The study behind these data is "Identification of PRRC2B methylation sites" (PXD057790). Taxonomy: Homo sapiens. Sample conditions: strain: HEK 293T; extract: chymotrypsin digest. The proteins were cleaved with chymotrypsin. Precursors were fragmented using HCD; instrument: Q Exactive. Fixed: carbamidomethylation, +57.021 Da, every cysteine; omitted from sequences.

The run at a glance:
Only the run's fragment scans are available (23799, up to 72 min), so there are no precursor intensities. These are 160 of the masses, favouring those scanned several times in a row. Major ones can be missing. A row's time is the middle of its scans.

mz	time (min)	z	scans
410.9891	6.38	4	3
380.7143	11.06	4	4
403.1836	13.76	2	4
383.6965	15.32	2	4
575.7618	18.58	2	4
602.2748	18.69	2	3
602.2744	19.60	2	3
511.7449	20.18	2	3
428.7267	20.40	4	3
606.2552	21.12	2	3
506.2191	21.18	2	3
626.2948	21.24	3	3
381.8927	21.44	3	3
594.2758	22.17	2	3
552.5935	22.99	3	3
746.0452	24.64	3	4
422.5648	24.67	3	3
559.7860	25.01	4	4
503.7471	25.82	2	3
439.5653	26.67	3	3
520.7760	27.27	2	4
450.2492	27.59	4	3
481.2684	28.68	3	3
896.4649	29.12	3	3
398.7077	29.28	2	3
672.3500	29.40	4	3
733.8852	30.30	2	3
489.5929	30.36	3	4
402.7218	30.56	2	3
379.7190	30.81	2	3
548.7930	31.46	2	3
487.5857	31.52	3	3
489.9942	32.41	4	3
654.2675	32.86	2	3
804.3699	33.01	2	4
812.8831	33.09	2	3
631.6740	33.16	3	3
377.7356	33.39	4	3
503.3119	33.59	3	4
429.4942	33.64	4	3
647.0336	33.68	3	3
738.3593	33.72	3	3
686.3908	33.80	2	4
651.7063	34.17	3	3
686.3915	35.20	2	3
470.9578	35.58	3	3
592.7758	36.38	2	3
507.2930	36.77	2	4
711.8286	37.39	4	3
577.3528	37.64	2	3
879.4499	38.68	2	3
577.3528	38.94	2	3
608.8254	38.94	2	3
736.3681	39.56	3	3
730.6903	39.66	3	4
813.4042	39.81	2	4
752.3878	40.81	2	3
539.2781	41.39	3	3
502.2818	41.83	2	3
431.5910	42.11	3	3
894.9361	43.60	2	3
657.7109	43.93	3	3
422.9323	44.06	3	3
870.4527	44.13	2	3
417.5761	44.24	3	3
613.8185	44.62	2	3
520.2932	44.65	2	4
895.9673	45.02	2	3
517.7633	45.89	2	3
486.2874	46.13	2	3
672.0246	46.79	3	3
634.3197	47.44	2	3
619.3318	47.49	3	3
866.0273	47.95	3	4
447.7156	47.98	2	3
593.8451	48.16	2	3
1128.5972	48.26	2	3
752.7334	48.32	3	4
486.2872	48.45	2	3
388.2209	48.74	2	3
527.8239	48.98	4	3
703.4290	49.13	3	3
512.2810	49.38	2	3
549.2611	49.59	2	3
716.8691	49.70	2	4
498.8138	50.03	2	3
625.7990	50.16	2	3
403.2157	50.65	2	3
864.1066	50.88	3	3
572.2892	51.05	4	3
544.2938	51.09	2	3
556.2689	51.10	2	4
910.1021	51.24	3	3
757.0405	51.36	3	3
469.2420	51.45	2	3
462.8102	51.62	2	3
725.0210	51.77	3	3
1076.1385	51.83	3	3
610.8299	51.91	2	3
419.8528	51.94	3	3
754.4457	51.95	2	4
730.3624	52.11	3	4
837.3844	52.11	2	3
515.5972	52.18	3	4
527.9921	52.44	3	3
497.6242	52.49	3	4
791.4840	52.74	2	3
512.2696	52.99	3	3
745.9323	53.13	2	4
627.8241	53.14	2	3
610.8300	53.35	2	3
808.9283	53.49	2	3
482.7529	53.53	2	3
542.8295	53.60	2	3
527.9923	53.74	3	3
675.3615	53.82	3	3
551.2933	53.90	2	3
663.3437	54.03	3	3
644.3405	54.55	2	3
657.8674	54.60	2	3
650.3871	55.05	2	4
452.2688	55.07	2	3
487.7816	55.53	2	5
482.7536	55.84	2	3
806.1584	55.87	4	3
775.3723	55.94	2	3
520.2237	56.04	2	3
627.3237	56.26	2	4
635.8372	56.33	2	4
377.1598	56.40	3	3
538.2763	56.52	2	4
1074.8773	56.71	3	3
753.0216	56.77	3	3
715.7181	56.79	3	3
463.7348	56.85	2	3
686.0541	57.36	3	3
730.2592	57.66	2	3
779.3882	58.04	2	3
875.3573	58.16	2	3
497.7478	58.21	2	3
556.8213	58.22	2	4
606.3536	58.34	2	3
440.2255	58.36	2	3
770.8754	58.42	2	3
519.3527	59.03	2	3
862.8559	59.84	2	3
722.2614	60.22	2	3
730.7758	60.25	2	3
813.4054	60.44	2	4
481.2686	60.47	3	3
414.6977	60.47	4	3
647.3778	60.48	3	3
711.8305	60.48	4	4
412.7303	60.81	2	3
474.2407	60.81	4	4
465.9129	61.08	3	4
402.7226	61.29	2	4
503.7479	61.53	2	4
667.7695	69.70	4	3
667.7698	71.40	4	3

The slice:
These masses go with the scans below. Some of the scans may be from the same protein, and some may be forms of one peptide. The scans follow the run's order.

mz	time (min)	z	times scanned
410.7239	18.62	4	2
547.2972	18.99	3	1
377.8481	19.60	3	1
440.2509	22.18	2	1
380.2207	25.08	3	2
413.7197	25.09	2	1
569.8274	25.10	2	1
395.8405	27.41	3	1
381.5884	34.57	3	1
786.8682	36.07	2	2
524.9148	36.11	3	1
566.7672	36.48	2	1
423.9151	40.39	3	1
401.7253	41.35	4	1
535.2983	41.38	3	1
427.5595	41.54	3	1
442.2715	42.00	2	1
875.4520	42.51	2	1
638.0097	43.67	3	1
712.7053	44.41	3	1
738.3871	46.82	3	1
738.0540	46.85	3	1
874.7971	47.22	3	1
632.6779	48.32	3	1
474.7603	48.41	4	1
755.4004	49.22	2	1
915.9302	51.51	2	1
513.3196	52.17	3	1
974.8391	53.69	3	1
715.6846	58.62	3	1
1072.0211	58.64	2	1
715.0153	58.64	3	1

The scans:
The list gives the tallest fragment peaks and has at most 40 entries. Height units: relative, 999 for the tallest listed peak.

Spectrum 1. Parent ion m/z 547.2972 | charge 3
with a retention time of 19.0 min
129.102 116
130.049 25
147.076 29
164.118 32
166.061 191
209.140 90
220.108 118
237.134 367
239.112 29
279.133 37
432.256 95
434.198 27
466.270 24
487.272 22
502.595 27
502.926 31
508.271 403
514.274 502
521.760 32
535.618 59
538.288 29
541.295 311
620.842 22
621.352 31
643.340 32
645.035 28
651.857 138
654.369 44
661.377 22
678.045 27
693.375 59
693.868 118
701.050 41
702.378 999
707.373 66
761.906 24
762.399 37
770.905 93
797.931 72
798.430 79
Candidate: VHTNLRKNNRQPY 0.90
Protein: Large ribosomal subunit protein uL4 (RPL4, P36578)
Peak identities: 209.140 (a_2+), 237.134 (b_2+), 239.112 (internal-HT), 279.133 (y_2+), 514.274 (y_12+++), 538.288 (y_8++), 541.295 (precursor-H2O+++), 643.340 (y_10-NH3++), 651.857 (y_10++), 693.375 (y_11-H2O++), 693.868 (y_11-NH3++), 702.378 (y_11++), 761.906 (y_12-H2O++), 762.399 (y_12-NH3++), 770.905 (y_12++)

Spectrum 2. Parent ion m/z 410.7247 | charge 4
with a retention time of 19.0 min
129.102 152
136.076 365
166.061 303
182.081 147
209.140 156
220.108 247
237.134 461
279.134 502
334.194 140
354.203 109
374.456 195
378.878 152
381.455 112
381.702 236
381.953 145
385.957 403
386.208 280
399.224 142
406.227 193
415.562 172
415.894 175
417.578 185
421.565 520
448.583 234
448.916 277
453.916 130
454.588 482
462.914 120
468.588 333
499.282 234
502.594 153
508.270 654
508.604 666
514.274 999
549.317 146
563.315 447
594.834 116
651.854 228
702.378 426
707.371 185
The same neutral mass as scan 1, in a different charge state and at about the same time. Shared peaks include that scan's b_2+, y_2+, y_10++, y_11++ and y_12+++.
Candidate: VHTNLRKNNRQPY 0.99
Protein: Large ribosomal subunit protein uL4 (RPL4, P36578)
Peak identities: 136.076 (Imm-Y), 182.081 (y_1+), 209.140 (a_2+), 237.134 (b_2+), 279.134 (y_2+), 385.957 (y_12++++), 386.208 (y_12++++ isotope), 454.588 (b_11+++), 468.588 (y_11+++), 514.274 (y_12+++), 594.834 (y_9++), 651.854 (y_10++), 702.378 (y_11++)

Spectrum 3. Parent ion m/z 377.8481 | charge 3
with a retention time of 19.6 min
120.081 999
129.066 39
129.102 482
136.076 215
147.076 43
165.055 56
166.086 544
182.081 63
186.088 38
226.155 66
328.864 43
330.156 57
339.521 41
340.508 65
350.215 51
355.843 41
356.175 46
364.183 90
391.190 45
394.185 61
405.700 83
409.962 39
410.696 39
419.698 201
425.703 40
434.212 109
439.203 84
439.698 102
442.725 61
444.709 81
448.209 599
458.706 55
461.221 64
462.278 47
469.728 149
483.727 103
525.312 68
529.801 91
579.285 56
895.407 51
Candidate: GGGTHRSGQGAF 0.75
Protein: Large ribosomal subunit protein uL4 (RPL4, P36578), if the peptide is right
Peak identities: 120.081 (Imm-F), 129.066 (internal-GA), 166.086 (y_1+), 186.088 (internal-GQ), 410.696 (b_9-H2O++), 419.698 (b_9++), 439.203 (b_10-H2O++), 439.698 (b_10-NH3++), 448.209 (b_10++), 483.727 (b_11++), 895.407 (b_10+)

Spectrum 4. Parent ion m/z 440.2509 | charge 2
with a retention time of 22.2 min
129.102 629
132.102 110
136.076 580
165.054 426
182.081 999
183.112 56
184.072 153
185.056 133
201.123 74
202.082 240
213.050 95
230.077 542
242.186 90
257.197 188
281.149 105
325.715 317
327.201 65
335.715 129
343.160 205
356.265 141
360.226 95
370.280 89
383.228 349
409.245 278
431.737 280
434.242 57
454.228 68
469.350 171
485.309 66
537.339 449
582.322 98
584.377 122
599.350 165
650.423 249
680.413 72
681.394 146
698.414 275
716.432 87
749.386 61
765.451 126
Candidate: NDIKKVY 0.99
Protein: Large ribosomal subunit protein uL4 (RPL4, P36578)
Peak identities: 136.076 (Imm-Y), 182.081 (y_1+), 202.082 (a_2+), 213.050 (b_2-NH3+), 230.077 (b_2+), 242.186 (internal-IK), 257.197 (internal-KK), 281.149 (y_2+), 325.715 (y_5++), 343.160 (b_3+), 356.265 (internal-KKV), 370.280 (internal-IKK), 383.228 (y_6++), 409.245 (y_3+), 431.737 (precursor-NH3++), 454.228 (b_4-NH3+), 469.350 (internal-IKKV), 485.309 (internal-DIKK), 537.339 (y_4+), 582.322 (b_5-NH3+), 599.350 (b_5+), 650.423 (y_5+), 680.413 (b_6-H2O+), 681.394 (b_6-NH3+), 698.414 (b_6+), 765.451 (y_6+)

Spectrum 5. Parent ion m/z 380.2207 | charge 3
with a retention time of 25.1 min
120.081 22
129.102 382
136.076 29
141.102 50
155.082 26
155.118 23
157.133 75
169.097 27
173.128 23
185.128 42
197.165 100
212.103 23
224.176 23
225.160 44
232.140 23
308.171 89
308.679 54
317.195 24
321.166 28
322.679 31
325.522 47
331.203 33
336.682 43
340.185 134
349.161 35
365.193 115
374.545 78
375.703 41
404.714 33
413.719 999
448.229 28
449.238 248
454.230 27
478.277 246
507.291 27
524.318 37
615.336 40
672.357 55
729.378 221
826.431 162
Candidate: KLAPGGHVGRF 0.99
Protein: Large ribosomal subunit protein uL4 (RPL4, P36578)
Peak identities: 120.081 (Imm-F), 141.102 (internal-AP-CO), 155.082 (internal-PG), 157.133 (internal-LA-CO), 169.097 (internal-AP), 185.128 (internal-LA), 212.103 (internal-PGG), 224.176 (b_2-H2O+), 225.160 (b_2-NH3+), 308.171 (y_5++), 322.679 (b_7-NH3++), 336.682 (y_6++), 349.161 (internal-PGGH), 365.193 (y_7++), 374.545 (precursor-NH3+++), 413.719 (y_8++), 448.229 (internal-PGGHV), 449.238 (y_9++), 478.277 (y_4+), 507.291 (b_6-NH3+), 524.318 (b_6+), 615.336 (y_5+), 672.357 (y_6+), 729.378 (y_7+), 826.431 (y_8+)

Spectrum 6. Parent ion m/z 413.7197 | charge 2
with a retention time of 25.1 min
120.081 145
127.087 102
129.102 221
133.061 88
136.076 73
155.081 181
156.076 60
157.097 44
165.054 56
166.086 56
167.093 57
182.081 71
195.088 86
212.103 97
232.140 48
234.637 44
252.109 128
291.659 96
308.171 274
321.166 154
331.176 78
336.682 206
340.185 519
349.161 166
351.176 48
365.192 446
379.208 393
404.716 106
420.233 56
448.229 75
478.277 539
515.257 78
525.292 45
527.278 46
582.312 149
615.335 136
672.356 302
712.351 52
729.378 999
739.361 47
Compared with scan 5, the neutral mass is about 312.22 Da lighter. Shared peaks include that scan's y_4+, y_5+, y_5++, y_6+, y_6++, y_7+ and y_7++. Shifted by that mass: that scan's b_6+ to 212.103 (b_3+ here).
Candidate: PGGHVGRF 0.99
Protein: Large ribosomal subunit protein uL4 (RPL4, P36578)
Peak identities: 120.081 (Imm-F), 127.087 (a_2+), 129.102 (internal-VG-CO), 155.081 (b_2+), 157.097 (internal-VG), 166.086 (y_1+), 167.093 (internal-GH-CO), 195.088 (internal-GH), 212.103 (b_3+), 252.109 (internal-GGH), 308.171 (y_5++), 321.166 (a_4+), 331.176 (b_7++), 336.682 (y_6++), 349.161 (b_4+), 351.176 (internal-GGHV), 365.192 (y_7++), 379.208 (y_3+), 404.716 (precursor-H2O++), 420.233 (a_5+), 448.229 (b_5+), 478.277 (y_4+), 615.335 (y_5+), 672.356 (y_6+), 712.351 (y_7-NH3+), 729.378 (y_7+)

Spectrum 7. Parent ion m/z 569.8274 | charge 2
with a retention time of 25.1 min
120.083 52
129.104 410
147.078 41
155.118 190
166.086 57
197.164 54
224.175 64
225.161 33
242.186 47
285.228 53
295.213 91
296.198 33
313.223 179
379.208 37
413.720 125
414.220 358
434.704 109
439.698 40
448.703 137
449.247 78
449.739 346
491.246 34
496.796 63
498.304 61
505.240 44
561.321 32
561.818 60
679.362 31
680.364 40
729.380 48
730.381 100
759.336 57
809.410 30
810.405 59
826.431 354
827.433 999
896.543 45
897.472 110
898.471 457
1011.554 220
The same neutral mass as scan 5, at another charge and at about the same time. Recurring here: that scan's y_7+, y_8+ and y_8++.
Candidate: KLAPGGHVGRF 0.99
Protein: Large ribosomal subunit protein uL4 (RPL4, P36578)
Peak identities: 120.083 (Imm-F), 166.086 (y_1+), 224.175 (b_2-H2O+), 225.161 (b_2-NH3+), 242.186 (b_2+), 285.228 (a_3+), 295.213 (b_3-H2O+), 296.198 (b_3-NH3+), 313.223 (b_3+), 379.208 (y_3+), 413.720 (y_8++), 729.380 (y_7+), 809.410 (y_8-NH3+), 826.431 (y_8+), 897.472 (y_9+)

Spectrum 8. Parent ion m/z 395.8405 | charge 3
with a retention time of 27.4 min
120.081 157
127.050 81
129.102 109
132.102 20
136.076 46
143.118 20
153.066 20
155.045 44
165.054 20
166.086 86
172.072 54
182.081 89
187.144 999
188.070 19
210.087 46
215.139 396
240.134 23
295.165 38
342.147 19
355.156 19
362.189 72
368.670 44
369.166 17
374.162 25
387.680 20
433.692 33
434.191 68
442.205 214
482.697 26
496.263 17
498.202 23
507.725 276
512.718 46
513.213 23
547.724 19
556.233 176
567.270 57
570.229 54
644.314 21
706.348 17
Candidate: GNMCRGGRMF 0.99
Protein: Large ribosomal subunit protein uL4 (RPL4, P36578)
Peak identities: 120.081 (Imm-F), 155.045 (b_2-NH3+), 166.086 (y_1+), 172.072 (b_2+), 362.189 (y_6++), 374.162 (internal-CRG), 433.692 (y_7-NH3++), 442.205 (y_7++), 507.725 (y_8++), 556.233 (y_9-NH3++), 567.270 (y_5+), 706.348 (y_6-NH3+)

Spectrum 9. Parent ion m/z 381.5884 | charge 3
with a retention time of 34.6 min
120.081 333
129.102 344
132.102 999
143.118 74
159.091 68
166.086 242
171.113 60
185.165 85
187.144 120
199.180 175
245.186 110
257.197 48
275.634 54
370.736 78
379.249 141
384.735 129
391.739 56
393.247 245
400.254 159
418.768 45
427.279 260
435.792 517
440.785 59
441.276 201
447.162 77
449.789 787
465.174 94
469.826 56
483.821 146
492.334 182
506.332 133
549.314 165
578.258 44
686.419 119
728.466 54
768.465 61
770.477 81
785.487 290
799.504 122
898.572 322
Candidate: KKTKEAVLLL 0.99
Protein: Large ribosomal subunit protein uL4 (RPL4, P36578)
Peak identities: 129.102 (b_2++), 132.102 (y_1+), 171.113 (b_3-NH3++), 245.186 (y_2+), 257.197 (b_2+), 384.735 (b_7-NH3++), 393.247 (b_7++), 440.785 (b_8-H2O++), 441.276 (b_8-NH3++), 449.789 (b_8++), 506.332 (b_9++), 686.419 (b_6+), 768.465 (b_7-NH3+), 785.487 (b_7+), 898.572 (b_8+)

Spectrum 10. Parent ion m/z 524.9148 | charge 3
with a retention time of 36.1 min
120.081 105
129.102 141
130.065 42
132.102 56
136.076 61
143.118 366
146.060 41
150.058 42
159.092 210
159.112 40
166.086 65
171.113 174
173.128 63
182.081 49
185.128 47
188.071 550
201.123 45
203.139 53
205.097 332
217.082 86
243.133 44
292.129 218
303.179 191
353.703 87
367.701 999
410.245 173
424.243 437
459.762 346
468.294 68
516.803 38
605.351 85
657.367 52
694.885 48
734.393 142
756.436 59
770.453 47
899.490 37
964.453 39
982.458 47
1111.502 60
Candidate: AVSELAGHQTSAESW 0.60
Protein: Large ribosomal subunit protein uL4 (RPL4, P36578), if the peptide is right
Peak identities: 143.118 (a_2+), 159.092 (Imm-W), 171.113 (b_2+), 205.097 (y_1+), 292.129 (y_2+)

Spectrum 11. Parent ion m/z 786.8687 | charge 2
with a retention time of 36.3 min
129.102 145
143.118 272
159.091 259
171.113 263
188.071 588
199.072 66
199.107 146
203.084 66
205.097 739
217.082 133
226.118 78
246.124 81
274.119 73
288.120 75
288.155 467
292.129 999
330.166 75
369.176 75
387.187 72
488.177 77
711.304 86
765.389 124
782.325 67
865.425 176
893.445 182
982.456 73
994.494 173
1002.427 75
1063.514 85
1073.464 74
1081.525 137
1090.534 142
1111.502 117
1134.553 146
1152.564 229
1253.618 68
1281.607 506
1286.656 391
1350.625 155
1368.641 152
Candidate: AVSELAGHQTSAESW 0.99
Protein: Large ribosomal subunit protein uL4 (RPL4, P36578)
Peak identities: 143.118 (a_2+), 159.091 (Imm-W), 171.113 (b_2+), 199.072 (internal-SE-H2O), 205.097 (y_1+), 217.082 (internal-SE), 274.119 (y_2-H2O+), 288.120 (internal-SAE), 292.129 (y_2+), 330.166 (internal-SEL), 369.176 (b_4-H2O+), 387.187 (b_4+), 765.389 (b_8+), 893.445 (b_9+), 994.494 (b_10+), 1002.427 (y_9+), 1063.514 (b_11-H2O+), 1073.464 (y_10+), 1081.525 (b_11+), 1134.553 (b_12-H2O+), 1152.564 (b_12+), 1253.618 (a_13+), 1281.607 (b_13+), 1350.625 (b_14-H2O+), 1368.641 (b_14+)

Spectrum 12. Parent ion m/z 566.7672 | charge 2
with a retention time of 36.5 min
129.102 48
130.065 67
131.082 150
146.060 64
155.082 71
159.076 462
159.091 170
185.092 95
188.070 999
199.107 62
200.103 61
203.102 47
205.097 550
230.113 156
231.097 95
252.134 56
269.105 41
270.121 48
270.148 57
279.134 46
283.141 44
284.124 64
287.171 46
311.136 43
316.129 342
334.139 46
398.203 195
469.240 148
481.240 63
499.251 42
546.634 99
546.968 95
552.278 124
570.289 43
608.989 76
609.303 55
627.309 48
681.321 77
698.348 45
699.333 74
Candidate: SAAPTAQATEW 0.99
Protein: Small ribosomal subunit protein uS2 (RPSA, P08865) (or a close relative)
Peak identities: 131.082 (a_2+), 159.076 (b_2+), 159.091 (Imm-W), 199.107 (internal-PT), 200.103 (internal-AQ), 203.102 (internal-TE-CO), 205.097 (y_1+), 230.113 (b_3+), 231.097 (internal-TE), 316.129 (y_2-H2O+), 334.139 (y_2+), 398.203 (internal-PTAQ), 469.240 (internal-PTAQA), 481.240 (b_6-H2O+), 499.251 (b_6+), 570.289 (internal-PTAQAT), 609.303 (b_7-H2O+), 627.309 (b_7+), 681.321 (b_8-NH3+), 698.348 (b_8+)

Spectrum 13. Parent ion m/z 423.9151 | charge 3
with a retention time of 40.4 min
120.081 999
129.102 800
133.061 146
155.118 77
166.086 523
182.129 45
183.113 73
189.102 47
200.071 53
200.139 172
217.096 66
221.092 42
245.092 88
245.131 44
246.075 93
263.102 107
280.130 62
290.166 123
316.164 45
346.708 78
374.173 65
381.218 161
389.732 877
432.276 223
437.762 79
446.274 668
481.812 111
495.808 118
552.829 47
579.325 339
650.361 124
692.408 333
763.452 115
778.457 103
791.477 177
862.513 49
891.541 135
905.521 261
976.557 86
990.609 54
Candidate: KAPIRPDIVNF 0.99
Protein: Large ribosomal subunit protein uL4 (RPL4, P36578)
Peak identities: 120.081 (Imm-F), 166.086 (y_1+), 182.129 (b_2-H2O+), 183.113 (b_2-NH3+), 200.139 (b_2+), 263.102 (y_2-NH3+), 280.130 (y_2+), 381.218 (b_7-NH3++), 389.732 (b_7++), 437.762 (b_8-NH3++), 446.274 (b_8++), 495.808 (b_9++), 552.829 (b_10++), 579.325 (internal-PIRPD), 692.408 (internal-PIRPDI), 778.457 (b_7+), 891.541 (b_8+), 990.609 (b_9+)

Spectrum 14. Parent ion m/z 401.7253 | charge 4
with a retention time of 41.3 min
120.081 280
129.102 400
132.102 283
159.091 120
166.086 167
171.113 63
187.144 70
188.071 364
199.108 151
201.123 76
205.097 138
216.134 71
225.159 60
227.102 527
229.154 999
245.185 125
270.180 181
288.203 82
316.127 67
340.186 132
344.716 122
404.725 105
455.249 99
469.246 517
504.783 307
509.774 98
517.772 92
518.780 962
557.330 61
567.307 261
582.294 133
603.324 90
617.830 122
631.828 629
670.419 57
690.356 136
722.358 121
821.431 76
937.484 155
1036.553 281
Candidate: SKGHRIEEVPELPL 0.99
Protein: Large ribosomal subunit protein uL4 (RPL4, P36578)
Peak identities: 132.102 (y_1+), 199.108 (b_2-NH3+), 216.134 (b_2+), 227.102 (internal-PE), 229.154 (y_2+), 340.186 (internal-PEL), 404.725 (b_7++), 469.246 (b_8++), 509.774 (b_9-H2O++), 518.780 (b_9++), 567.307 (b_10++), 631.828 (b_11++), 937.484 (b_8+), 1036.553 (b_9+)

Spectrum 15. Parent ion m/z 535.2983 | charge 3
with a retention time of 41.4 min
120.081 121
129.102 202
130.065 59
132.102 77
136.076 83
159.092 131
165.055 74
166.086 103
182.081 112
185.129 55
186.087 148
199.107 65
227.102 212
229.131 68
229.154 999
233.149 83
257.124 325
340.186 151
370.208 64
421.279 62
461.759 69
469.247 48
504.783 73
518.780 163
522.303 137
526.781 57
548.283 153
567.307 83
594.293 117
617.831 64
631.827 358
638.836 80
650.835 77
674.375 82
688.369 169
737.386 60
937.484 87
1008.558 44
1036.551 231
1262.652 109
The same neutral mass as scan 14, in a different charge state and at about the same time. Recurring here: that scan's b_8+, b_8++, b_9+, b_9++, b_10++, b_11++, y_1+ and y_2+.
Candidate: SKGHRIEEVPELPL 0.90
Protein: Large ribosomal subunit protein uL4 (RPL4, P36578)
Peak identities: 132.102 (y_1+), 199.107 (b_2-NH3+), 227.102 (internal-PE), 229.154 (y_2+), 340.186 (internal-PEL), 469.247 (b_8++), 518.780 (b_9++), 567.307 (b_10++), 631.827 (b_11++), 688.369 (b_12++), 937.484 (b_8+), 1008.558 (a_9+), 1036.551 (b_9+), 1262.652 (b_11+)

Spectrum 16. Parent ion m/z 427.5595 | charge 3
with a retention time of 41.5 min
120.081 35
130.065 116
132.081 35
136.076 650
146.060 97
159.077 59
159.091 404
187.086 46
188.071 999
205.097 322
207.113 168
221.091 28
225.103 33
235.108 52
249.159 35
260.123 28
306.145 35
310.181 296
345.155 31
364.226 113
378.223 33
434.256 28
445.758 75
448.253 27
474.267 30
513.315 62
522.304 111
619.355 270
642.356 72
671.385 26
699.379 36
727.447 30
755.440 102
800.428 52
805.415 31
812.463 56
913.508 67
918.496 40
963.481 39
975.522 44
Candidate: RKLDELYGTW 0.99
Protein: Large ribosomal subunit protein uL4 (RPL4, P36578)
Peak identities: 136.076 (Imm-Y), 159.091 (Imm-W), 187.086 (y_1-H2O+), 205.097 (y_1+), 306.145 (y_2+), 345.155 (y_3-H2O+), 378.223 (b_6++), 513.315 (b_4+), 642.356 (b_5+), 727.447 (a_6+), 755.440 (b_6+), 918.496 (b_7+), 975.522 (b_8+)

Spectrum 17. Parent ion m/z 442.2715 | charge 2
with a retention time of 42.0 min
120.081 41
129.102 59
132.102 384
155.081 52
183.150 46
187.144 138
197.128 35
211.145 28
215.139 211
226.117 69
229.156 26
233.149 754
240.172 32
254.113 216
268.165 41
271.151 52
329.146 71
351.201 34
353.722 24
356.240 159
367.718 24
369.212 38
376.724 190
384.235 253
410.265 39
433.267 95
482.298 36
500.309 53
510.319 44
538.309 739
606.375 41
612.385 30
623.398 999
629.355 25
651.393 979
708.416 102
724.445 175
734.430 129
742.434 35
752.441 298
Candidate: RNIPGITL 0.99
Protein: Large ribosomal subunit protein uL4 (RPL4, P36578)
Peak identities: 132.102 (y_1+), 155.081 (internal-PG), 183.150 (internal-IP-CO), 211.145 (internal-IP), 215.139 (y_2-H2O+), 233.149 (y_2+), 268.165 (internal-IPG), 271.151 (b_2+), 356.240 (a_3+), 367.718 (b_7-H2O++), 369.212 (internal-PGIT), 376.724 (b_7++), 384.235 (b_3+), 433.267 (precursor-H2O++), 482.298 (y_5-H2O+), 500.309 (y_5+), 538.309 (b_5+), 623.398 (a_6+), 651.393 (b_6+), 724.445 (a_7+), 734.430 (b_7-H2O+), 752.441 (b_7+)

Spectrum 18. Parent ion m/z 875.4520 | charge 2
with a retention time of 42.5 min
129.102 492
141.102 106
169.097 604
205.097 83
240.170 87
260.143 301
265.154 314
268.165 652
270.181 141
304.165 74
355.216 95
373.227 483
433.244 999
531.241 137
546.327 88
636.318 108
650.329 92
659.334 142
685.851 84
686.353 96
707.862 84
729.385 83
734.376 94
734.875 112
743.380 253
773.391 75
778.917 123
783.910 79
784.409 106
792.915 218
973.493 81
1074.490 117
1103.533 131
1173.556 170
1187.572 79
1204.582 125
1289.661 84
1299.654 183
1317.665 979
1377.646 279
Candidate: SEKGESSGKNVTLPAVF 0.90
Protein: Large ribosomal subunit protein uL4 (RPL4, P36578)
Peak identities: 141.102 (internal-PA-CO), 169.097 (internal-PA), 265.154 (y_2+), 268.165 (internal-PAV), 433.244 (y_4+), 531.241 (b_5+), 546.327 (y_5+), 650.329 (b_13-H2O++), 659.334 (b_13++), 707.862 (b_14++), 734.376 (b_15-H2O++), 734.875 (b_15-H2O++ isotope), 743.380 (b_15++), 783.910 (b_16-H2O++), 784.409 (b_16-NH3++), 792.915 (b_16++), 1103.533 (b_11+), 1204.582 (b_12+), 1289.661 (a_13+), 1299.654 (b_13-H2O+), 1317.665 (b_13+)

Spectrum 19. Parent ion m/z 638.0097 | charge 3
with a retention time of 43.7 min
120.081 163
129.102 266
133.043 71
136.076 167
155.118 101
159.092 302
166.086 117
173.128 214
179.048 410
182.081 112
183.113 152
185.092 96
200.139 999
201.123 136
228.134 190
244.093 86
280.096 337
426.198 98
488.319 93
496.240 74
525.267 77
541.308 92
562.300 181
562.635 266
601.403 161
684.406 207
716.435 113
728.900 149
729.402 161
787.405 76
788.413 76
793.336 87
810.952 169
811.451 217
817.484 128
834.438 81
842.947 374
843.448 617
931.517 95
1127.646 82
Candidate: NLPMHKM(ox)INTDLSRIL 0.95
Protein: Large ribosomal subunit protein uL4 (RPL4, P36578)
Peak identities: 200.139 (a_2+), 228.134 (b_2+), 426.198 (b_7-NH3++), 488.319 (y_4+), 562.300 (y_14+++), 562.635 (y_14+++ isotope), 601.403 (y_5+), 716.435 (y_6+), 728.900 (y_12++), 729.402 (y_12++ isotope), 810.952 (y_14-CH4SO++), 811.451 (y_14-CH4SO++ isotope), 817.484 (y_7+), 842.947 (y_14++), 843.448 (y_14++ isotope), 931.517 (y_8+), 1127.646 (y_10-CH4SO+)

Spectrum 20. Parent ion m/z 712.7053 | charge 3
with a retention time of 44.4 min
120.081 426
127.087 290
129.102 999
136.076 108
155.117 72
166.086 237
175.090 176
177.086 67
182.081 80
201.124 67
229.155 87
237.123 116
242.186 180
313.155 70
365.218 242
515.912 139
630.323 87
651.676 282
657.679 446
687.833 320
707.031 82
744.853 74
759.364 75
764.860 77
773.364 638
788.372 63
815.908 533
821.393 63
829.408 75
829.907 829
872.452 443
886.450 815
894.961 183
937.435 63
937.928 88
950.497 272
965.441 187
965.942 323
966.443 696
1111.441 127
Candidate: RRGPCIIYNEDNGIIKAF 0.90
Protein: Large ribosomal subunit protein uL4 (RPL4, P36578)
Peak identities: 120.081 (Imm-F), 136.076 (Imm-Y), 166.086 (y_1+), 237.123 (y_2+), 242.186 (internal-IK), 365.218 (y_3+), 630.323 (b_10++), 687.833 (b_11++), 707.031 (precursor-NH3+++), 744.853 (b_12++), 773.364 (b_13++), 821.393 (b_14-NH3++), 829.907 (b_14++), 886.450 (b_15++), 950.497 (b_16++)

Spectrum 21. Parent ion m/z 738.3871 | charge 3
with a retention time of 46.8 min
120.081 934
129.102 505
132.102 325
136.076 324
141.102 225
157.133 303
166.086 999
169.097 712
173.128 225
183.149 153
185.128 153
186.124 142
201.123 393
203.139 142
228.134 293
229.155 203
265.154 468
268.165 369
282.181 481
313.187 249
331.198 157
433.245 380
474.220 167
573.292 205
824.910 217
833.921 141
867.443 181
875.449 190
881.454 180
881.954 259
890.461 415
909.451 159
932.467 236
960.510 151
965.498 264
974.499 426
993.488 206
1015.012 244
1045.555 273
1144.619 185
Candidate: ISVYSEKGESSGKNVTLPAVF as its M+1 isotope 0.90
Protein: Large ribosomal subunit protein uL4 (RPL4, P36578)
Peak identities: 120.081 (Imm-F), 136.076 (Imm-Y), 141.102 (internal-PA-CO), 166.086 (y_1+), 169.097 (internal-PA), 173.128 (a_2+), 186.124 (internal-KG), 201.123 (b_2+), 265.154 (y_2+), 268.165 (internal-PAV), 282.181 (b_3-H2O+), 433.245 (y_4+), 824.910 (b_16-H2O++), 833.921 (b_16++), 875.449 (y_17++), 881.454 (b_17-H2O++), 881.954 (b_17-NH3++), 890.461 (b_17++), 965.498 (b_19-H2O++), 974.499 (b_19++), 993.488 (b_9+)

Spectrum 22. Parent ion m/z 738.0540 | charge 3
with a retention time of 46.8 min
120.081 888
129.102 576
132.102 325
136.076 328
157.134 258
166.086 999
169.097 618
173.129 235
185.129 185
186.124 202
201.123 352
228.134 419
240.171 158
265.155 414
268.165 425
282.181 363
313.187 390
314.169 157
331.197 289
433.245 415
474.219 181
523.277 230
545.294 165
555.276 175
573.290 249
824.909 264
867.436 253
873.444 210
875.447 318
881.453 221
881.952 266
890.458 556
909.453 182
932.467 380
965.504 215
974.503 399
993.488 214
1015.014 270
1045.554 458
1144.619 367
Compared with scan 18, the neutral mass is about 462.25 Da heavier. Recurring here: scan 18's y_2+ and y_4+. Shifted by that mass, divided by the ion's charge: scan 18's b_5+ to 993.488 (b_9+ here), b_13++ to 890.458 (b_17++ here), b_15++ to 974.503 (b_19++ here).
Candidate: ISVYSEKGESSGKNVTLPAVF 0.90
Protein: Large ribosomal subunit protein uL4 (RPL4, P36578)
Peak identities: 120.081 (Imm-F), 136.076 (Imm-Y), 166.086 (y_1+), 169.097 (internal-PA), 173.129 (a_2+), 186.124 (internal-KG), 201.123 (b_2+), 265.155 (y_2+), 268.165 (internal-PAV), 282.181 (b_3-H2O+), 433.245 (y_4+), 824.909 (b_16-H2O++), 875.447 (y_17++), 881.453 (b_17-H2O++), 881.952 (b_17-NH3++), 890.458 (b_17++), 965.504 (b_19-H2O++), 974.503 (b_19++), 993.488 (b_9+)

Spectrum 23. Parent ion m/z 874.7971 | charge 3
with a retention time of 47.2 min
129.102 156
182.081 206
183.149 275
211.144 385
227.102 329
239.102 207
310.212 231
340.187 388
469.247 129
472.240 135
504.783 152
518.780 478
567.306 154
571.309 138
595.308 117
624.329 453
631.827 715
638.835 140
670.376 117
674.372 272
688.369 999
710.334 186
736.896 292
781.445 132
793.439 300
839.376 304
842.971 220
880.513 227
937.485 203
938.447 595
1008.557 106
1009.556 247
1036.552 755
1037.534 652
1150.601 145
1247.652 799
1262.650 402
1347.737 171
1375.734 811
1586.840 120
Against scan 15, the neutral mass is about 1018.50 Da heavier. Recurring here: scan 15's b_8+, b_8++, b_9+, b_9++, b_10++, b_11+, b_11++ and b_12++. Moved by the same mass: that scan's y_1+ to 1150.601 (y_10+ here), y_2+ to 1247.652 (y_11+ here).
Candidate: SKGHRIEEVPELPLVVEDKVEGY 0.99
Protein: Large ribosomal subunit protein uL4 (RPL4, P36578)
Peak identities: 182.081 (y_1+), 183.149 (internal-LP-CO), 211.144 (internal-LP), 227.102 (internal-PE), 239.102 (y_2+), 310.212 (internal-PLV), 340.187 (internal-PEL), 469.247 (b_8++), 472.240 (internal-VEDK), 518.780 (b_9++), 567.306 (b_10++), 595.308 (y_5+), 624.329 (y_11++), 631.827 (b_11++), 688.369 (b_12++), 710.334 (y_6+), 736.896 (b_13++), 793.439 (b_14++), 839.376 (y_7+), 842.971 (b_15++), 937.485 (b_8+), 938.447 (y_8+), 1008.557 (a_9+), 1036.552 (b_9+), 1150.601 (y_10+), 1247.652 (y_11+), 1262.650 (b_11+), 1347.737 (a_12+), 1375.734 (b_12+), 1586.840 (y_14+)

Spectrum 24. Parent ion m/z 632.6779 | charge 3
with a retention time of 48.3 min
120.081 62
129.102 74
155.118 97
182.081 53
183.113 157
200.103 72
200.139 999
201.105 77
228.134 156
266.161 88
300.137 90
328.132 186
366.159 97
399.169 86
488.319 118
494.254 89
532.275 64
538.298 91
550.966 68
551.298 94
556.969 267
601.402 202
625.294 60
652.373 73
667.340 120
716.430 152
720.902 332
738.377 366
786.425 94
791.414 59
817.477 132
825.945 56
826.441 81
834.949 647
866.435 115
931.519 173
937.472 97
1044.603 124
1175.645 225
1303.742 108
Against scan 19, the neutral mass is about 16.00 Da lighter. The peaks in common include that scan's b_2+, y_4+, y_5+, y_6+, y_7+ and y_8+. Shifted by that mass, divided by the ion's charge: that scan's y_12++ to 720.902, y_14++ to 834.949, y_14+++ to 556.969.
Candidate: NLPMHKMINTDLSRIL 0.99
Protein: Large ribosomal subunit protein uL4 (RPL4, P36578)
Peak identities: 200.139 (a_2+), 228.134 (b_2+), 266.161 (internal-HK), 366.159 (internal-PMH), 488.319 (y_4+), 494.254 (internal-PMHK), 556.969 (y_14+++), 601.402 (y_5+), 625.294 (internal-PMHKM), 652.373 (y_11++), 716.430 (y_6+), 720.902 (y_12++), 738.377 (internal-PMHKMI), 786.425 (y_13++), 817.477 (y_7+), 825.945 (y_14-H2O++), 826.441 (y_14-NH3++), 834.949 (y_14++), 931.519 (y_8+), 1044.603 (y_9+), 1175.645 (y_10+), 1303.742 (y_11+)

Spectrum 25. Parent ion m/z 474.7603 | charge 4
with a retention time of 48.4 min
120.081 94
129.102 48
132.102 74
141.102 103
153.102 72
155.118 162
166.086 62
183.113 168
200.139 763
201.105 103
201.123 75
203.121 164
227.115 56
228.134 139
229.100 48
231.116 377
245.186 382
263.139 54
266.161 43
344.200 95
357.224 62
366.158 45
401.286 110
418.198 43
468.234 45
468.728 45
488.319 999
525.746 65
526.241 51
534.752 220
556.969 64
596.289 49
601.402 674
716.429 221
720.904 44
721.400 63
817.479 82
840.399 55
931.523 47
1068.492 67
Same neutral mass as scan 24, in a different charge state and at about the same time. Recurring here: that scan's b_2+, y_4+, y_5+, y_6+, y_7+, y_8+, y_12++ and y_14+++.
Candidate: NLPMHKMINTDLSRIL 0.99
Protein: Large ribosomal subunit protein uL4 (RPL4, P36578)
Peak identities: 132.102 (y_1+), 183.113 (internal-LS-H2O), 200.139 (a_2+), 201.105 (internal-PM-CO), 201.123 (internal-LS), 228.134 (b_2+), 229.100 (internal-PM), 245.186 (y_2+), 266.161 (internal-HK), 357.224 (internal-LSR), 366.158 (internal-PMH), 401.286 (y_3+), 418.198 (b_7-NH3++), 488.319 (y_4+), 556.969 (y_14+++), 601.402 (y_5+), 716.429 (y_6+), 720.904 (y_12++), 721.400 (y_12++ isotope), 817.479 (y_7+), 931.523 (y_8+)

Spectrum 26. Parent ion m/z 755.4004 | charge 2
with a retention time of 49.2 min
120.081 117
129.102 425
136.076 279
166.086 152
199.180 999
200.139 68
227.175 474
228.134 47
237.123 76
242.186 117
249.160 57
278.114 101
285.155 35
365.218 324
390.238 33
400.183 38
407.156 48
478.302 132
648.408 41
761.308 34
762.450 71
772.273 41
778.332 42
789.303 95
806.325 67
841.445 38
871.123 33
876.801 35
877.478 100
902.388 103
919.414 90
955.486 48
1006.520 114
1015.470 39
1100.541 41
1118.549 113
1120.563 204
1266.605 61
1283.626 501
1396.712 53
Against scan 20, this peptide measures about 626.31 Da lighter. Recurring here: that scan's y_1+, y_2+ and y_3+.
Candidate: IIYNEDNGIIKAF 0.99
Protein: Large ribosomal subunit protein uL4 (RPL4, P36578)
Peak identities: 120.081 (Imm-F), 136.076 (Imm-Y), 166.086 (y_1+), 199.180 (a_2+), 200.139 (internal-KA), 227.175 (b_2+), 237.123 (y_2+), 242.186 (internal-IK), 278.114 (internal-YN), 285.155 (internal-NGI), 365.218 (y_3+), 390.238 (b_3+), 400.183 (internal-DNGI), 407.156 (internal-YNE), 478.302 (y_4+), 648.408 (y_6+), 762.450 (y_7+), 877.478 (y_8+), 902.388 (b_8-NH3+), 919.414 (b_8+), 1006.520 (y_9+), 1015.470 (b_9-NH3+), 1120.563 (y_10+), 1266.605 (y_11-NH3+), 1283.626 (y_11+), 1396.712 (y_12+)

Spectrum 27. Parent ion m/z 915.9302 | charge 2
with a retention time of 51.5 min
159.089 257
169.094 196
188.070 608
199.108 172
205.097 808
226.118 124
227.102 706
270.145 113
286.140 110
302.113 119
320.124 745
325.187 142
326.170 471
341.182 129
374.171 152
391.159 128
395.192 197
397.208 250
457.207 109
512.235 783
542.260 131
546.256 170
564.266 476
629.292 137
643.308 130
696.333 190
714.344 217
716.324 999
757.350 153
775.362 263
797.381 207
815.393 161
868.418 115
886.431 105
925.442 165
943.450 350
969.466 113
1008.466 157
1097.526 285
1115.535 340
Candidate: TAPAPEFTATQPEVADW 0.99
Protein: Small ribosomal subunit protein uS2 (RPSA, P08865)
Peak identities: 159.089 (Imm-W), 199.108 (internal-PE-CO), 205.097 (y_1+), 226.118 (internal-QP), 227.102 (internal-PE), 270.145 (b_3+), 286.140 (internal-VAD), 302.113 (y_2-H2O+), 320.124 (y_2+), 326.170 (internal-PEV), 341.182 (b_4+), 374.171 (internal-PEF), 391.159 (y_3+), 395.192 (internal-PAPE), 397.208 (internal-PEVA), 512.235 (internal-PEVAD), 542.260 (internal-PAPEF), 546.256 (internal-PEFTA), 643.308 (internal-PAPEFT), 696.333 (b_7-H2O+), 714.344 (b_7+), 716.324 (y_6+), 797.381 (b_8-H2O+), 815.393 (b_8+), 868.418 (b_9-H2O+), 886.431 (b_9+), 969.466 (b_10-H2O+), 1097.526 (b_11-H2O+), 1115.535 (b_11+)

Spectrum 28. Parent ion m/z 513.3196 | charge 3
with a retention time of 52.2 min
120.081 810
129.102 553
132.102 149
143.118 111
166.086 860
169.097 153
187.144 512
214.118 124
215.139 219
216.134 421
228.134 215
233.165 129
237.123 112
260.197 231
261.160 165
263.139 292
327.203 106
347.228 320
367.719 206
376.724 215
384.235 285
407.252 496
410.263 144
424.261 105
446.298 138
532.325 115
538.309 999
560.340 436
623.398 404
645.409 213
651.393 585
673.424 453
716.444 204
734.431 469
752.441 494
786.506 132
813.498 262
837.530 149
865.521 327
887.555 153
Relative to scan 17, this peptide measures about 654.41 Da heavier. Shared peaks include that scan's b_3+, b_5+, b_6+, b_7+, b_7++ and y_1+. Moved by the same mass: scan 17's y_2+ to 887.555 (y_8+ here).
Candidate: RNIPGITLLNVSKL 0.99
Protein: Large ribosomal subunit protein uL4 (RPL4, P36578)
Peak identities: 132.102 (y_1+), 214.118 (internal-NV), 215.139 (y_4-NH3++), 216.134 (internal-SK), 228.134 (internal-NI), 260.197 (y_2+), 327.203 (internal-LNV), 347.228 (y_3+), 367.719 (b_7-H2O++), 376.724 (b_7++), 384.235 (b_3+), 424.261 (b_8-H2O++), 446.298 (y_4+), 538.309 (b_5+), 560.340 (y_5+), 623.398 (a_6+), 651.393 (b_6+), 673.424 (y_6+), 734.431 (b_7-H2O+), 752.441 (b_7+), 786.506 (y_7+), 837.530 (a_8+), 865.521 (b_8+), 887.555 (y_8+)
Likely co-fragmented peptide: TIPAIIRPF, charge 2, m/z 514.32; its peaks: 166.086 (y_1+), 263.139 (y_2+), 532.325 (y_4+), 645.409 (y_5+), 716.444 (y_6+), 813.498 (y_7+)

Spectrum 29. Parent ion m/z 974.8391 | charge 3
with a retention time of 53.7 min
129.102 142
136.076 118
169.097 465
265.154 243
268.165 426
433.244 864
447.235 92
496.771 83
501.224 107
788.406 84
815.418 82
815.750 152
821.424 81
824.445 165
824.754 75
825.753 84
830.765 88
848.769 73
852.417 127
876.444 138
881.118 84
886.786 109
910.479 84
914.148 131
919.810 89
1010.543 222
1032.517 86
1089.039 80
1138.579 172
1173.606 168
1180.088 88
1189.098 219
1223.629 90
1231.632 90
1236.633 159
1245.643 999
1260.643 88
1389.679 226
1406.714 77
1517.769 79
Compared with scan 22, the neutral mass is about 710.36 Da heavier. Shared peaks include scan 22's y_2+ and y_4+. Moved by the same mass, divided by the ion's charge: that scan's b_17++ to 1245.643 (b_23++ here).
Candidate: (ac)-ACARPLISVYSEKGESSGKNVTLPAVF 0.99
Protein: Large ribosomal subunit protein uL4 (RPL4, P36578)
Peak identities: 136.076 (Imm-Y), 169.097 (internal-PA), 265.154 (y_2+), 268.165 (internal-PAV), 433.244 (y_4+), 447.235 (b_8-H2O++), 496.771 (b_9-H2O++), 501.224 (b_4+), 824.445 (b_7+), 852.417 (b_15++), 1010.543 (b_9+), 1089.039 (b_20++), 1138.579 (b_21++), 1173.606 (b_10+), 1180.088 (b_22-H2O++), 1189.098 (b_22++), 1236.633 (b_23-H2O++), 1245.643 (b_23++), 1260.643 (b_11+), 1389.679 (b_12+), 1517.769 (b_13+)

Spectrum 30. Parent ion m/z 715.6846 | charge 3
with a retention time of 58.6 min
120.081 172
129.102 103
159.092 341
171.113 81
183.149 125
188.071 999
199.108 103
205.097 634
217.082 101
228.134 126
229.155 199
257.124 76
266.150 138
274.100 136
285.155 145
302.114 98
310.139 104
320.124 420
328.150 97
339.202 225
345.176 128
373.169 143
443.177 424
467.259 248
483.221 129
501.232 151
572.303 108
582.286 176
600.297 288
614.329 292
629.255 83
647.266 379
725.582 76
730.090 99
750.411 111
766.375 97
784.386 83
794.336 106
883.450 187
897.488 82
Candidate: SEGVQVPSVPIQQFPTEDW as its M+2 isotope 0.99
Protein: Small ribosomal subunit protein uS2 (RPSA, P08865) (or a close relative)
Peak identities: 120.081 (Imm-F), 159.092 (Imm-W), 171.113 (internal-PT-CO), 199.108 (internal-PT), 205.097 (y_1+), 217.082 (b_2+), 228.134 (internal-VQ), 257.124 (internal-QQ), 274.100 (b_3+), 285.155 (internal-GVQ), 302.114 (y_2-H2O+), 310.139 (internal-PTE-H2O), 320.124 (y_2+), 328.150 (internal-PTE), 339.202 (internal-PIQ), 345.176 (a_4+), 373.169 (b_4+), 443.177 (internal-PTED), 467.259 (internal-PIQQ), 483.221 (b_5-H2O+), 501.232 (b_5+), 572.303 (a_6+), 582.286 (b_6-H2O+), 600.297 (b_6+), 614.329 (internal-PIQQF), 629.255 (y_5-H2O+), 647.266 (y_5+), 766.375 (b_8-H2O+), 784.386 (b_8+), 794.336 (y_6+), 883.450 (b_9+)

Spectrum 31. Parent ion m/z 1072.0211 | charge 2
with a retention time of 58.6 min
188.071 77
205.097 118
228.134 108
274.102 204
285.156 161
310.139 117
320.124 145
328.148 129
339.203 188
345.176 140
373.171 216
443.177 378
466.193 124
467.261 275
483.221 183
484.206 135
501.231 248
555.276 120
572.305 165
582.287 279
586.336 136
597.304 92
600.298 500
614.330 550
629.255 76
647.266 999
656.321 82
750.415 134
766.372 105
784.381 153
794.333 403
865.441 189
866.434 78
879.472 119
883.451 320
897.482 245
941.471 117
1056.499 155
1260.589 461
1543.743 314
Candidate: SEGVQVPSVPIQQFPTEDW 0.99
Protein: Small ribosomal subunit protein uS2 (RPSA, P08865) (or a close relative)
Peak identities: 205.097 (y_1+), 228.134 (internal-VQ), 274.102 (b_3+), 285.156 (internal-GVQ), 310.139 (internal-PTE-H2O), 320.124 (y_2+), 328.148 (internal-PTE), 339.203 (internal-PIQ), 345.176 (a_4+), 373.171 (b_4+), 443.177 (internal-PTED), 467.261 (internal-PIQQ), 483.221 (b_5-H2O+), 484.206 (b_5-NH3+), 501.231 (b_5+), 572.305 (a_6+), 582.287 (b_6-H2O+), 600.298 (b_6+), 614.330 (internal-PIQQF), 629.255 (y_5-H2O+), 647.266 (y_5+), 766.372 (b_8-H2O+), 784.381 (b_8+), 794.333 (y_6+), 865.441 (b_9-H2O+), 883.451 (b_9+), 1260.589 (y_10+), 1543.743 (y_13+)

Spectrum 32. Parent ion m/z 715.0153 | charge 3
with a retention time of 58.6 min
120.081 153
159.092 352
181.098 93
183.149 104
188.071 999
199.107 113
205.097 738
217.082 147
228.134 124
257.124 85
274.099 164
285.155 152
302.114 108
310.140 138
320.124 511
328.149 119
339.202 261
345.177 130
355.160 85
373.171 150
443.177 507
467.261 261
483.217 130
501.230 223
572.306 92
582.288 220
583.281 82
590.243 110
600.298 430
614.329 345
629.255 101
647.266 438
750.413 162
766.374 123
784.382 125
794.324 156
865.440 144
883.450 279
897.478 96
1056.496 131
Same neutral mass as scan 31, at another charge and at about the same time. The peaks in common include scan 31's b_4+, b_5+, b_6+, b_8+, b_9+, y_1+, y_2+ and y_5+.
Candidate: SEGVQVPSVPIQQFPTEDW 0.99
Protein: Small ribosomal subunit protein uS2 (RPSA, P08865) (or a close relative)
Peak identities: 120.081 (Imm-F), 159.092 (Imm-W), 181.098 (internal-PT-H2O), 199.107 (internal-PT), 205.097 (y_1+), 217.082 (b_2+), 228.134 (internal-VQ), 257.124 (internal-QQ), 285.155 (internal-GVQ), 302.114 (y_2-H2O+), 310.140 (internal-PTE-H2O), 320.124 (y_2+), 328.149 (internal-PTE), 339.202 (internal-PIQ), 345.177 (a_4+), 355.160 (b_4-H2O+), 373.171 (b_4+), 443.177 (internal-PTED), 467.261 (internal-PIQQ), 483.217 (b_5-H2O+), 501.230 (b_5+), 572.306 (a_6+), 582.288 (b_6-H2O+), 600.298 (b_6+), 614.329 (internal-PIQQF), 629.255 (y_5-H2O+), 647.266 (y_5+), 766.374 (b_8-H2O+), 784.382 (b_8+), 865.440 (b_9-H2O+), 883.450 (b_9+)

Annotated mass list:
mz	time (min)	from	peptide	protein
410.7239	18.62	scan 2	VHTNLRKNNRQPY	RPL4
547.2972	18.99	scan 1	VHTNLRKNNRQPY	RPL4
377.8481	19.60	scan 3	GGGTHRSGQGAF (uncertain)	RPL4, if the peptide is right
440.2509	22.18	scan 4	NDIKKVY	RPL4
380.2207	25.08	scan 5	KLAPGGHVGRF	RPL4
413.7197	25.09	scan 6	PGGHVGRF	RPL4
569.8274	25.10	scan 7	KLAPGGHVGRF	RPL4
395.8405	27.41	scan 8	GNMCRGGRMF	RPL4
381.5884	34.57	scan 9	KKTKEAVLLL	RPL4
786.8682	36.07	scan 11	AVSELAGHQTSAESW	RPL4
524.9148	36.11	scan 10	AVSELAGHQTSAESW (uncertain)	RPL4, if the peptide is right
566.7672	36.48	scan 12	SAAPTAQATEW	RPSA (or a close relative)
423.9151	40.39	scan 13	KAPIRPDIVNF	RPL4
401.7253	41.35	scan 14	SKGHRIEEVPELPL	RPL4
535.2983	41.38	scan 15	SKGHRIEEVPELPL	RPL4
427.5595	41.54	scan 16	RKLDELYGTW	RPL4
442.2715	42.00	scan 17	RNIPGITL	RPL4
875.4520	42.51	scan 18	SEKGESSGKNVTLPAVF	RPL4
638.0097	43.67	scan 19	NLPMHKM(ox)INTDLSRIL	RPL4
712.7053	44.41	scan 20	RRGPCIIYNEDNGIIKAF	RPL4
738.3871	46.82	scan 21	ISVYSEKGESSGKNVTLPAVF as its M+1 isotope	RPL4
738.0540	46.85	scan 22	ISVYSEKGESSGKNVTLPAVF	RPL4
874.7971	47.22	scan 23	SKGHRIEEVPELPLVVEDKVEGY	RPL4
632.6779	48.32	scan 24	NLPMHKMINTDLSRIL	RPL4
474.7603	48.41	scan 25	NLPMHKMINTDLSRIL	RPL4
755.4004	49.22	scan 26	IIYNEDNGIIKAF	RPL4
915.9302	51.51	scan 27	TAPAPEFTATQPEVADW	RPSA
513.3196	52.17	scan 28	RNIPGITLLNVSKL	RPL4
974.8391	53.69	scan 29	(ac)-ACARPLISVYSEKGESSGKNVTLPAVF	RPL4
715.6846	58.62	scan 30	SEGVQVPSVPIQQFPTEDW as its M+2 isotope	RPSA (or a close relative)
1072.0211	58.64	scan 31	SEGVQVPSVPIQQFPTEDW	RPSA (or a close relative)
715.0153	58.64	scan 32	SEGVQVPSVPIQQFPTEDW	RPSA (or a close relative)

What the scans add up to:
- Scans 1, 2, 4, 5, 6, 7, 8, 9, 11, 13, 14, 15, 16, 17, 18, 19, 20, 21, 22, 23, 24, 25, 26, 28 and 29: 19 peptides of Large ribosomal subunit protein uL4 (RPL4, P36578). These scans cover residues 2-67, 93-102, 139-171, 178-184, 204-235, 239-249, 258-267 and 278-293 of its 427 residues. Scans 3 and 10 may belong here too.
- Scans 12, 27, 30, 31 and 32: 3 peptides of Small ribosomal subunit protein uS2 (RPSA, P08865). These scans cover residues 232-267 and 277-287 of its 295 residues. 2 of the peptides could also come from a close relative.